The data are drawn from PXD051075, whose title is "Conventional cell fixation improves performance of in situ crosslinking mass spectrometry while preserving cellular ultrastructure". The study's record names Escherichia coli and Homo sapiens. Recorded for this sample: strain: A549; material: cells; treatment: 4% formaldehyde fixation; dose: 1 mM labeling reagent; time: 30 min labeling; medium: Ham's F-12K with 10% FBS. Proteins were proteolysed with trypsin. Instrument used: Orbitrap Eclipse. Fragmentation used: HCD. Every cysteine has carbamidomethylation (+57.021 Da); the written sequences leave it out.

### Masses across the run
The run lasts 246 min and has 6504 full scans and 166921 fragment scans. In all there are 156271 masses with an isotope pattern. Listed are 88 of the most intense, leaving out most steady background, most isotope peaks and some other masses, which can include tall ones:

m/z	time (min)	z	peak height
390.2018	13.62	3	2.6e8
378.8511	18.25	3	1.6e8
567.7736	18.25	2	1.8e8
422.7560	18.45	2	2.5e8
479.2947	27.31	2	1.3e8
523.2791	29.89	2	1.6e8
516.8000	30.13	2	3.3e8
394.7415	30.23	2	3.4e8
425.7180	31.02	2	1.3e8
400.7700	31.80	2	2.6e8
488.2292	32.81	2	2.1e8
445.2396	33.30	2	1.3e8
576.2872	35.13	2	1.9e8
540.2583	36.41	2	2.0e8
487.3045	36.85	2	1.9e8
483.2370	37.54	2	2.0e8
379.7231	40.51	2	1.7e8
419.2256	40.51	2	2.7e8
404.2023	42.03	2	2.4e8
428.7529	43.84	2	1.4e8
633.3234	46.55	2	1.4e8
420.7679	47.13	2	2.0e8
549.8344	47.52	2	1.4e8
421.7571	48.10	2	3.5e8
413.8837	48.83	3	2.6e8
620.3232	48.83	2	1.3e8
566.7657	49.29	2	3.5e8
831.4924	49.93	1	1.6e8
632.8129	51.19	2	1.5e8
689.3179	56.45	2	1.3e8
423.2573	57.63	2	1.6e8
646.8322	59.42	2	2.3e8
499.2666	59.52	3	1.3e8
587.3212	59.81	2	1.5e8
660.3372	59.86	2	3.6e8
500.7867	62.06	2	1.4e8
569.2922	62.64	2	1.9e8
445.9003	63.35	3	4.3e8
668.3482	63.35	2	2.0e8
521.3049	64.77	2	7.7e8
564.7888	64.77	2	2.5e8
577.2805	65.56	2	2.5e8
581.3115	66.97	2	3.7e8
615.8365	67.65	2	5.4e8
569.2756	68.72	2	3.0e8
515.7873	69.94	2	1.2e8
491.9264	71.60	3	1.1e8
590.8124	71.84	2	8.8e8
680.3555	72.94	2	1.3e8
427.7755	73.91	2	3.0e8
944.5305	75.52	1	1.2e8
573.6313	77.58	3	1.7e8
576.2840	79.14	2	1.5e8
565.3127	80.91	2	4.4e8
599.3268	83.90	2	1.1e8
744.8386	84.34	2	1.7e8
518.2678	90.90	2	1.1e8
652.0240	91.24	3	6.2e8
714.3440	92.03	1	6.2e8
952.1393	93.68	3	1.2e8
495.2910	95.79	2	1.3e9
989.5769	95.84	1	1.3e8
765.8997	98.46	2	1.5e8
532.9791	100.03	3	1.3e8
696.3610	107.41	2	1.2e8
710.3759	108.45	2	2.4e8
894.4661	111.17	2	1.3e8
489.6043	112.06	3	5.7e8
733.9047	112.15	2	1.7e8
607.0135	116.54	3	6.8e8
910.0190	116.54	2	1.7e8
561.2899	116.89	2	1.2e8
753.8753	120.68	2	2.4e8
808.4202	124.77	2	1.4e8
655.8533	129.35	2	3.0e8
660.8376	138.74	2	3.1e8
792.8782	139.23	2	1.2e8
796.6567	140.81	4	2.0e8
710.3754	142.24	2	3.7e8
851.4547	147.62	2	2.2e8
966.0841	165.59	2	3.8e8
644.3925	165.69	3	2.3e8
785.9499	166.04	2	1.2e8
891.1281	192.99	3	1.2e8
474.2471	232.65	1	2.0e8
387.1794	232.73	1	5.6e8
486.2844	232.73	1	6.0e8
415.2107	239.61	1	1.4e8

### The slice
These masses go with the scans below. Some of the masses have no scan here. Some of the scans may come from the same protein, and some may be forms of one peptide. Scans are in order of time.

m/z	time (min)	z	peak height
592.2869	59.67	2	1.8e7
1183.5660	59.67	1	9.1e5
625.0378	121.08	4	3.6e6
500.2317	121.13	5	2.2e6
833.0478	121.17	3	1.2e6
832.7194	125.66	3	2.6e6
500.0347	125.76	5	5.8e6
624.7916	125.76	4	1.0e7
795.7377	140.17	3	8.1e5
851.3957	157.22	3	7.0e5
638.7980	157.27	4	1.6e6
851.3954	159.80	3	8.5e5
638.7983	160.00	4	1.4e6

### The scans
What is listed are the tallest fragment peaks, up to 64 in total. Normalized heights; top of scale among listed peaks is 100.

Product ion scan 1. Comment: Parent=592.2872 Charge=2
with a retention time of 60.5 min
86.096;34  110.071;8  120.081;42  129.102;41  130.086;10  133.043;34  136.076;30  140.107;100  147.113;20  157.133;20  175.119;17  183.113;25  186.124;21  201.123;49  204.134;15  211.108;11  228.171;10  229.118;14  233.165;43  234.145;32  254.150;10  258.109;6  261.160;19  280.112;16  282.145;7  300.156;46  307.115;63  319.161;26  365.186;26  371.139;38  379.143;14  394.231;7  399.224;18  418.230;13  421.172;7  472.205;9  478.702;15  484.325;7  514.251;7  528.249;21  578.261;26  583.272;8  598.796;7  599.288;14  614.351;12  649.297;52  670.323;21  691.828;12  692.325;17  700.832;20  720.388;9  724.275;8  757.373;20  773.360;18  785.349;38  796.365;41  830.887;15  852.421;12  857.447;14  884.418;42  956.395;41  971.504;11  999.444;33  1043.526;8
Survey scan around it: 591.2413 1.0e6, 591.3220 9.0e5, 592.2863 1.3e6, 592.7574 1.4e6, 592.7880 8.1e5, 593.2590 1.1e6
Peak assignments:
- y1 +K, 147.11
- y2 +S, 234.15
- y3 +M, 365.19
- y4 +Y, 528.25
- y5 +A, 599.29
- y6 +A, 670.32
- y7 +D, 785.35
- y8 +V, 884.42
- y9 +D, 999.44
- b2 +K[Propionyl]D, 300.16
- b3 +V, 399.22
- b4 +D, 514.25
- y1-18, 129.10
- y1-17, 130.09
- b2-18, 282.15
- a1, 157.13
- int(DAA), 258.11
- int(DAAY), 421.17
- imm Y, 136.08
Peptide candidates:
- K[Propionyl]DVDAAYMSK (high, 85%)

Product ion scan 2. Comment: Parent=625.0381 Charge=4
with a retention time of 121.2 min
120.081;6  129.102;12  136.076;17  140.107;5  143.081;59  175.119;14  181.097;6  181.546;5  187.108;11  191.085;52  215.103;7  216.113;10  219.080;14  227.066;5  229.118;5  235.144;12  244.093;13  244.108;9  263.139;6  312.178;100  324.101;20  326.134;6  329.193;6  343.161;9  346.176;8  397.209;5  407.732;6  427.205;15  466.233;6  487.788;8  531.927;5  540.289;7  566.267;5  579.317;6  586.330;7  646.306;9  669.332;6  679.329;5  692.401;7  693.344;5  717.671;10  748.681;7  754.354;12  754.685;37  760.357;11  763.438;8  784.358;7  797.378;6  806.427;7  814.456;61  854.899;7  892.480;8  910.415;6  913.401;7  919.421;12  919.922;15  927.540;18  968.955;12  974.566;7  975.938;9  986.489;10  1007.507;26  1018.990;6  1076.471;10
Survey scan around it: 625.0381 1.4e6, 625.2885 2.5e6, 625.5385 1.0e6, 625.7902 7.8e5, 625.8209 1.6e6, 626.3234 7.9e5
Peak assignments:
- y1 +R, 175.12
- y2 +H, 312.18
- y3 +N[Deamidated], 427.21
- y4 +I, 540.29
- y5 +E, 669.33
- y6 +D, 784.36
- y7 +E, 913.40
- y8 +Y, 1076.47
- y12^3+, 531.93
- y13^2+ +D, 854.90
- y14^2+ +E, 919.42
- y15^2+ +V, 968.96
- y15^3+, 646.31
- y16^3+ +V, 679.33
- y17^3+ +D, 717.67
- y18^3+ +Q, 760.36
- b2 +SM, 219.08
- y14-18^2+, 910.42
- a2, 191.09
- int(DV-28), 187.11
- int(DV), 215.10
- int(VE), 229.12
- int(QD), 244.09
- int(QDV), 343.16
- imm F, 120.08
- imm Y, 136.08
- y14^2+ isotope, 919.92
Peptide candidates:
- SMQDVVEDFKNKYEDEIN[Deamidated]HR (very high, 99%)

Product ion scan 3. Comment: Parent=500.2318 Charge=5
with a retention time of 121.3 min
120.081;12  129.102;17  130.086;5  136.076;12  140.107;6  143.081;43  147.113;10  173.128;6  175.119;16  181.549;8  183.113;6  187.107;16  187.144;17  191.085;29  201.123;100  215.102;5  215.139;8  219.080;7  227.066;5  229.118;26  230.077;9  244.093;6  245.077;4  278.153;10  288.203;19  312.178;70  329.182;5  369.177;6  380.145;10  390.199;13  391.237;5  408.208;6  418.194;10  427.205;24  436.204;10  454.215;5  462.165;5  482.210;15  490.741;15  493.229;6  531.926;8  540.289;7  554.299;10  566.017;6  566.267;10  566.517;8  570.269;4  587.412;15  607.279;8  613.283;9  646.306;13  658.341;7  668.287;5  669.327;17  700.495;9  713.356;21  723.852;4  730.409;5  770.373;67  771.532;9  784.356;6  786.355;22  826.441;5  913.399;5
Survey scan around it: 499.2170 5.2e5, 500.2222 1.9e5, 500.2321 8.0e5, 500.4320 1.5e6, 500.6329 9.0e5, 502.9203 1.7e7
Same neutral mass as scan 2, at another charge and at about the same time. Recurring here: that scan's y2, y3, y4, y5, y6, y7, y12^3+ and y15^3+.
Peak assignments:
- y1 +R, 175.12
- y2 +H, 312.18
- y3 +N[Deamidated], 427.21
- y4 +I, 540.29
- y5 +E, 669.33
- y6 +D, 784.36
- y7 +E, 913.40
- y11^2+, 723.85
- y12^3+ +F, 531.93
- y13^3+ +D, 570.27
- y14^3+ +E, 613.28
- y15^3+ +V, 646.31
- b2 +SM, 219.08
- b4 +QD, 462.17
- a2, 191.09
- imm F, 120.08
- imm Y, 136.08
Peptide candidates:
- SMQDVVEDFKNKYEDEIN[Deamidated]HR (very high, 99%)

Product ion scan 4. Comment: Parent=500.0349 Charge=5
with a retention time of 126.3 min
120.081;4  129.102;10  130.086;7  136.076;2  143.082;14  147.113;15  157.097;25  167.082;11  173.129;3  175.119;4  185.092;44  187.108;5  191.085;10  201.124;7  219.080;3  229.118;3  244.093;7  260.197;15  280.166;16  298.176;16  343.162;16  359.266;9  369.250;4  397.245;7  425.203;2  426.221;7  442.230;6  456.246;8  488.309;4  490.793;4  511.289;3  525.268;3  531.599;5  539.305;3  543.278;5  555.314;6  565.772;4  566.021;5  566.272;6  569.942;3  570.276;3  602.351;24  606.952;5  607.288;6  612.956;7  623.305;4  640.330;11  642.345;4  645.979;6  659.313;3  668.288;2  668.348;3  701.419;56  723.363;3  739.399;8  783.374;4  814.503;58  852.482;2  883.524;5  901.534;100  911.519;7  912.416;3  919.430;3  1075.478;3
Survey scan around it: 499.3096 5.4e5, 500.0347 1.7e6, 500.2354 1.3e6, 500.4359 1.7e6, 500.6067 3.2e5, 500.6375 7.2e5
Against scan 3, the neutral mass is about 0.98 Da lighter. Recurring here: scan 3's b2 and y1. Shifted by that mass: that scan's y3 to 426.22, y4 to 539.31, y5 to 668.35, y6 to 783.37, y7 to 912.42.
Peak assignments:
- y1 +R, 175.12
- y3 +NH, 426.22
- y4 +I, 539.31
- y5 +E, 668.35
- y6 +D, 783.37
- y7 +E, 912.42
- y8 +Y, 1075.48
- y10^2+ +NK, 659.31
- y11^2+ +K, 723.36
- y12^3+ +F, 531.60
- y13^3+ +D, 569.94
- y14^3+ +E, 612.96
- y15^3+ +V, 645.98
- b2 +SM, 219.08
- a2, 191.09
- imm F, 120.08
- imm Y, 136.08
- y13^3+ isotope, 570.28
Peptide candidates:
- SMQDVVEDFKNKYEDEINHR (high, 90%)

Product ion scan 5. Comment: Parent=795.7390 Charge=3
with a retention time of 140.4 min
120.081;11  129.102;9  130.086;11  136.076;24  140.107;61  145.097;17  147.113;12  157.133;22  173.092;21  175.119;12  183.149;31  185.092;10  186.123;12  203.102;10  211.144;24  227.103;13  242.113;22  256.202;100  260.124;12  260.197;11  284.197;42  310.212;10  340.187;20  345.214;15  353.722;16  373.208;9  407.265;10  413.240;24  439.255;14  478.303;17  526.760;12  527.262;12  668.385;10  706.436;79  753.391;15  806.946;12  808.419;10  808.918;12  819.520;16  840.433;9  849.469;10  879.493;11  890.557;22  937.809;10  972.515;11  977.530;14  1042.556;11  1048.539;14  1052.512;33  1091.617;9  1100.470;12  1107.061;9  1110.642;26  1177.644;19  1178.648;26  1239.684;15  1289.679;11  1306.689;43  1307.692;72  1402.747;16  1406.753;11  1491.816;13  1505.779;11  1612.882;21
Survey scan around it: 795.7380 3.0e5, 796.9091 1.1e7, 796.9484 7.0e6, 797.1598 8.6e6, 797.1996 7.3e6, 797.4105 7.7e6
Peak assignments: -
Peptide candidates: no confident match

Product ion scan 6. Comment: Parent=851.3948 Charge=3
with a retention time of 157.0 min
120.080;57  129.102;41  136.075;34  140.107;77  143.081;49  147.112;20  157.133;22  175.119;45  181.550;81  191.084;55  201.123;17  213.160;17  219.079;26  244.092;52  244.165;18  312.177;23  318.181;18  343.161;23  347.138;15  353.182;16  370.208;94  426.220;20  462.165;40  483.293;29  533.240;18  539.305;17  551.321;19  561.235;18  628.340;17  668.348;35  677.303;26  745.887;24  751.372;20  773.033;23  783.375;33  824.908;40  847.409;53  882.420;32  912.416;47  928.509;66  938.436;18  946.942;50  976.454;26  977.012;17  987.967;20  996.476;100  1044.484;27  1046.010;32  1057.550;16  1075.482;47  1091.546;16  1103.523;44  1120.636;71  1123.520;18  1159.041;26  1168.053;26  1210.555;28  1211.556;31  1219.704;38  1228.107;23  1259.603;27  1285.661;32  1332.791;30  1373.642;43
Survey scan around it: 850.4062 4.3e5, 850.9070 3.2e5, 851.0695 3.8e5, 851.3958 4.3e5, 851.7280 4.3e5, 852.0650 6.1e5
Relative to scan 4, this peptide measures about 56.02 Da heavier. The peaks in common include that scan's b2, y1, y3, y4, y5, y6, y7 and y8. Moved by the same mass, divided by the ion's charge: scan 4's y11^2+ to 751.37.
Peak assignments:
- y1 +R, 175.12
- y2 +H, 312.18
- y3 +N, 426.22
- y4 +I, 539.31
- y5 +E, 668.35
- y6 +D, 783.38
- y7 +E, 912.42
- y8 +Y, 1075.48
- y9 +K[Propionyl], 1259.60
- y10 +N, 1373.64
- y11^2+ +K, 751.37
- y12^2+ +F, 824.91
- y13^2+ +D, 882.42
- y14^2+ +E, 946.94
- y15^2+ +V, 996.48
- y16^2+ +V, 1046.01
- y17^2+ +D, 1103.52
- b2 +SM, 219.08
- b3 +Q, 347.14
- b4 +D, 462.17
- b5 +V, 561.24
- y14-17^2+, 938.44
- y15-17^2+, 987.97
- y18-17^2+, 1159.04
- a2, 191.08
- a5, 533.24
- int(QD), 244.09
- int(QDV), 343.16
- imm F, 120.08
- imm Y, 136.08
Peptide candidates:
- SMQDVVEDFKNK[Propionyl]YEDEINHR (high, 90%)

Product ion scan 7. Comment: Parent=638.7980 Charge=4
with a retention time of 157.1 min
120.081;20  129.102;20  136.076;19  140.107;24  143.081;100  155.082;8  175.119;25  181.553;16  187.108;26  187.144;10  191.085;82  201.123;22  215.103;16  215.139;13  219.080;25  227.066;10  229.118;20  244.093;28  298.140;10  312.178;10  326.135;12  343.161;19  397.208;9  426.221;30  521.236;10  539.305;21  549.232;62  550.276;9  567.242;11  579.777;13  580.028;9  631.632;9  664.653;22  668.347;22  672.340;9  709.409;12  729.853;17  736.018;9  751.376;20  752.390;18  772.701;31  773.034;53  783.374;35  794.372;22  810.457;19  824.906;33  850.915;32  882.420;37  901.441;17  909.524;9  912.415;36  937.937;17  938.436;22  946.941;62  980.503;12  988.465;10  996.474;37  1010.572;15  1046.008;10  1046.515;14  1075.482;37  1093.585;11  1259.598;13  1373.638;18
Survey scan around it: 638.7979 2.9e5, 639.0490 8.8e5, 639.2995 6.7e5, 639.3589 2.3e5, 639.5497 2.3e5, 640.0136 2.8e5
The same neutral mass as scan 6, at another charge and at about the same time. The peaks in common include that scan's y9, y10, y11^2+, y12^2+, y13^2+, y14^2+, y15^2+ and y16^2+.
Peak assignments:
- y1 +R, 175.12
- y2 +H, 312.18
- y3 +N, 426.22
- y4 +I, 539.31
- y5 +E, 668.35
- y6 +D, 783.37
- y7 +E, 912.42
- y8 +Y, 1075.48
- y9 +K[Propionyl], 1259.60
- y10 +N, 1373.64
- y11^2+ +K, 751.38
- y12^2+ +F, 824.91
- y12^3+, 550.28
- y13^2+ +D, 882.42
- y14^2+ +E, 946.94
- y14^3+, 631.63
- y15^2+ +V, 996.47
- y15^3+, 664.65
- y16^2+ +V, 1046.01
- y17^3+ +D, 736.02
- b2 +SM, 219.08
- y14-18^2+, 937.94
- y14-17^2+, 938.44
- a2, 191.09
- int(DV-28), 187.11
- int(VE-28), 201.12
- int(DV), 215.10
- int(VE), 229.12
- int(QD), 244.09
- int(QDV), 343.16
- imm F, 120.08
- imm Y, 136.08
- y16^2+ isotope, 1046.52
Peptide candidates:
- SMQDVVEDFKNK[Propionyl]YEDEINHR (moderate, 80%)
- SMQDVVEDFK[Propionyl]NKYEDEINHR (very low, 10%)
Positional isomers that this scan does not fully resolve.

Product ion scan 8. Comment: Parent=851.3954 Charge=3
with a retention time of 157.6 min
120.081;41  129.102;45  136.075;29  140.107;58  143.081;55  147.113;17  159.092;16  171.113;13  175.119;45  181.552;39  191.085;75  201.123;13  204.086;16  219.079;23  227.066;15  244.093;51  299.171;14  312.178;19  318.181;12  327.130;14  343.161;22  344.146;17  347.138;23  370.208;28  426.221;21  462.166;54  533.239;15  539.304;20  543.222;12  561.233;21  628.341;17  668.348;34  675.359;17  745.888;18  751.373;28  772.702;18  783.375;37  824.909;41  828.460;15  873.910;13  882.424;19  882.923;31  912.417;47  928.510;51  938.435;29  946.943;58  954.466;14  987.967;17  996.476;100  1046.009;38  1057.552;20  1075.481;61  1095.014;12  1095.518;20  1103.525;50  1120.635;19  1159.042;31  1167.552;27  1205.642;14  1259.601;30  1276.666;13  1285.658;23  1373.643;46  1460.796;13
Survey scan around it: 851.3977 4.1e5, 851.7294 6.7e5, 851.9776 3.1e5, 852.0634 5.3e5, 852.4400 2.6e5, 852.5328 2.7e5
The same precursor as scan 6. Shared peaks include that scan's y10, y11^2+, y12^2+, y13^2+, y14^2+, y15^2+, y16^2+ and y17^2+.
Peak assignments:
- y1 +R, 175.12
- y2 +H, 312.18
- y3 +N, 426.22
- y4 +I, 539.30
- y5 +E, 668.35
- y6 +D, 783.38
- y7 +E, 912.42
- y8 +Y, 1075.48
- y9 +K[Propionyl], 1259.60
- y10 +N, 1373.64
- y11^2+ +K, 751.37
- y12^2+ +F, 824.91
- y13^2+ +D, 882.42
- y14^2+ +E, 946.94
- y15^2+ +V, 996.48
- y16^2+ +V, 1046.01
- y17^2+ +D, 1103.53
- y18^2+ +Q, 1167.55
- b2 +SM, 219.08
- b3 +Q, 347.14
- b4 +D, 462.17
- b5 +V, 561.23
- y13-17^2+, 873.91
- y14-17^2+, 938.44
- y15-17^2+, 987.97
- y17-17^2+, 1095.01
- y18-17^2+, 1159.04
- b5-18, 543.22
- a2, 191.09
- a5, 533.24
- int(QD), 244.09
- int(NK[Propionyl]), 299.17
- int(QDV), 343.16
- int(VED), 344.15
- imm F, 120.08
- imm Y, 136.08
- y13^2+ isotope, 882.92
- y17-17^2+ isotope, 1095.52
Peptide candidates:
- SMQDVVEDFKNK[Propionyl]YEDEINHR (high, 90%)

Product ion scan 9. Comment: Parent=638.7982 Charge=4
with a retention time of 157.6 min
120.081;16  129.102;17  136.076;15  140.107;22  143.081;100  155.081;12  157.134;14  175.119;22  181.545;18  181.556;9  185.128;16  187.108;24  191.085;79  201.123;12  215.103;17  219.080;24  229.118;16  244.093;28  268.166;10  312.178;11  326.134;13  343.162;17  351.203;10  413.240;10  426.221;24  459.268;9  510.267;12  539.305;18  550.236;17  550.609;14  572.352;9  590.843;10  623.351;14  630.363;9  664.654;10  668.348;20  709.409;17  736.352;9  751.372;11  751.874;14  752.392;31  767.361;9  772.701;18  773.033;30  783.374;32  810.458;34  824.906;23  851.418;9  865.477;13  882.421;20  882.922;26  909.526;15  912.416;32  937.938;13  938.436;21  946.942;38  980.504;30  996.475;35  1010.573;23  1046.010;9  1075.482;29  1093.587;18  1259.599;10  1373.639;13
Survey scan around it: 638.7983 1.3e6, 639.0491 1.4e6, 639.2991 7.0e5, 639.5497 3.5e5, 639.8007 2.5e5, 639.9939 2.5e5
The same neutral mass as scan 8, in a different charge state and at about the same time. Recurring here: that scan's y9, y10, y11^2+, y12^2+, y13^2+, y14^2+, y15^2+ and y16^2+.
Peak assignments:
- y1 +R, 175.12
- y2 +H, 312.18
- y3 +N, 426.22
- y4 +I, 539.31
- y5 +E, 668.35
- y6 +D, 783.37
- y7 +E, 912.42
- y8 +Y, 1075.48
- y9 +K[Propionyl], 1259.60
- y10 +N, 1373.64
- y11^2+ +K, 751.37
- y12^2+ +F, 824.91
- y13^2+ +D, 882.42
- y14^2+ +E, 946.94
- y15^2+ +V, 996.48
- y15^3+, 664.65
- y16^2+ +V, 1046.01
- b2 +SM, 219.08
- y14-18^2+, 937.94
- y14-17^2+, 938.44
- a2, 191.09
- int(DV-28), 187.11
- int(VE-28), 201.12
- int(DV), 215.10
- int(VE), 229.12
- int(QD), 244.09
- int(QDV), 343.16
- imm F, 120.08
- imm Y, 136.08
- y11^2+ isotope, 751.87
- y13^2+ isotope, 882.92
Peptide candidates:
- SMQDVVEDFKNK[Propionyl]YEDEINHR (high, 85%)
- SMQDVVEDFK[Propionyl]NKYEDEINHR (very low, 5%)
Positional isomers that this scan does not fully resolve.

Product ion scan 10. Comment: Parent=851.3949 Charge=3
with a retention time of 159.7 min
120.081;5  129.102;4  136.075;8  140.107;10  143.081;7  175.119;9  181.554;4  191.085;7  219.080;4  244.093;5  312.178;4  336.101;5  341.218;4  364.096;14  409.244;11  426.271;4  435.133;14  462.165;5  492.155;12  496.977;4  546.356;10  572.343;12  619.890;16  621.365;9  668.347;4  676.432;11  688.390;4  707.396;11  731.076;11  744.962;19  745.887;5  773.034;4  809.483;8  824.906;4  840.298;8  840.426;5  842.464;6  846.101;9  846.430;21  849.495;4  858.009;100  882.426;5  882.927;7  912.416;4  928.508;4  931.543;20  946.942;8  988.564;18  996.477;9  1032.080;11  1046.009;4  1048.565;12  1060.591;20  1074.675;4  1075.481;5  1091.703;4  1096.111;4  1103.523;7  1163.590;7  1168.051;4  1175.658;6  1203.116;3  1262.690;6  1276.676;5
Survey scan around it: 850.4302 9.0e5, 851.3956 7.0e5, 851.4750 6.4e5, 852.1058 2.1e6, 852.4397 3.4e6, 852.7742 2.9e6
Peak assignments:
- y1 +R, 175.12
- y2 +H, 312.18
- y5 +EIN, 668.35
- y7 +ED, 912.42
- y8 +Y, 1075.48
- y12^2+, 824.91
- y13^2+ +D, 882.43
- y14^2+ +E, 946.94
- y15^2+ +V, 996.48
- y16^2+ +V, 1046.01
- y17^2+ +D, 1103.52
- b2 +SM, 219.08
- b4 +QD, 462.17
- a2, 191.09
- imm F, 120.08
- imm Y, 136.08
- y13^2+ isotope, 882.93
Peptide candidates:
- SMQDVVEDFK[Propionyl]NKYEDEINHR (low, 40%)
- SMQDVVEDFKNK[Propionyl]YEDEINHR (very low, 30%)
Positional isomers that this scan does not fully resolve.

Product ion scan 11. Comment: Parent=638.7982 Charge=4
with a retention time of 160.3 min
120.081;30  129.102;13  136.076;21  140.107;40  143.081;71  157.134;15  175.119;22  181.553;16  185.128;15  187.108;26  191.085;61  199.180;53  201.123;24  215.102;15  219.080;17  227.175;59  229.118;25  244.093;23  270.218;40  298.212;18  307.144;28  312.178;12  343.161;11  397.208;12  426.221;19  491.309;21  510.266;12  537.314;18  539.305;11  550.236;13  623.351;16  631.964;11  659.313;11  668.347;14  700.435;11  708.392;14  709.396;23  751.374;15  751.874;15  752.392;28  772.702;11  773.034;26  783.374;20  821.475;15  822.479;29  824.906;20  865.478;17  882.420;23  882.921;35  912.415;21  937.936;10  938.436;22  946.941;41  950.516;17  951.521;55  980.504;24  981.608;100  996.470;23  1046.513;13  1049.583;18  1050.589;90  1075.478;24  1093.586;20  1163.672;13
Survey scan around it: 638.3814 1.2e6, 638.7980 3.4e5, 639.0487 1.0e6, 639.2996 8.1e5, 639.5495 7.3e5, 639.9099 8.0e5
Same precursor as scan 9, but 3 min later. A modification may sit on another residue here, which would move the fragments between the two sites. The peaks in common include scan 9's y6, y7, y8, y11^2+, y12^2+, y13^2+, y14^2+ and y15^2+.
Peak assignments:
- y1 +R, 175.12
- y2 +H, 312.18
- y3 +N, 426.22
- y4 +I, 539.31
- y5 +E, 668.35
- y6 +D, 783.37
- y7 +E, 912.42
- y8 +Y, 1075.48
- y10^2+ +NK, 659.31
- y11^2+ +K[Propionyl], 751.37
- y12^2+ +F, 824.91
- y13^2+ +D, 882.42
- y14^2+ +E, 946.94
- y15^2+ +V, 996.47
- b2 +SM, 219.08
- y14-18^2+, 937.94
- y14-17^2+, 938.44
- a2, 191.09
- int(QDV), 343.16
- imm F, 120.08
- imm Y, 136.08
- y11^2+ isotope, 751.87
- y13^2+ isotope, 882.92
Peptide candidates:
- SMQDVVEDFK[Propionyl]NKYEDEINHR (high, 85%)

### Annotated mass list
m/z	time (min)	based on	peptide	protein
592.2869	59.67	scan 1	K[Propionyl]DVDAAYMSK	KRT7 (or a close relative)
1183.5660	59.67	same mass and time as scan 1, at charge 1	K[Propionyl]DVDAAYMSK	KRT7 (or a close relative)
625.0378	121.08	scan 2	SMQDVVEDFKNKYEDEIN[Deamidated]HR	KRT7 (or a close relative)
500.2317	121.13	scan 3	SMQDVVEDFKNKYEDEIN[Deamidated]HR	KRT7 (or a close relative)
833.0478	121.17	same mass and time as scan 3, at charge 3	SMQDVVEDFKNKYEDEIN[Deamidated]HR	KRT7 (or a close relative)
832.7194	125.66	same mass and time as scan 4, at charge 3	SMQDVVEDFKNKYEDEINHR	KRT7 (or a close relative)
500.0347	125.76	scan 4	SMQDVVEDFKNKYEDEINHR	KRT7 (or a close relative)
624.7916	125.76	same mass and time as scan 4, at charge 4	SMQDVVEDFKNKYEDEINHR	KRT7 (or a close relative)
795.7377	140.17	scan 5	unlabelled	-
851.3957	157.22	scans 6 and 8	SMQDVVEDFKNK[Propionyl]YEDEINHR	KRT7 (or a close relative)
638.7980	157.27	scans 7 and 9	SMQDVVEDFKNK[Propionyl]YEDEINHR (site uncertain)	KRT7 (or a close relative)
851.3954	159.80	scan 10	SMQDVVEDFK[Propionyl]NKYEDEINHR (only a guess)	KRT7 (or a close relative), if the peptide is right
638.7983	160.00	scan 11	SMQDVVEDFK[Propionyl]NKYEDEINHR	KRT7 (or a close relative)

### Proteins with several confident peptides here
- Scans 1, 2, 3, 4, 6, 7, 8, 9 and 11: 2 peptides of Keratin, type II cytoskeletal 7 (KRT7, P08729). These scans cover residues 168-187 and 199-208 of its 469 residues. Scan 10 may belong here too.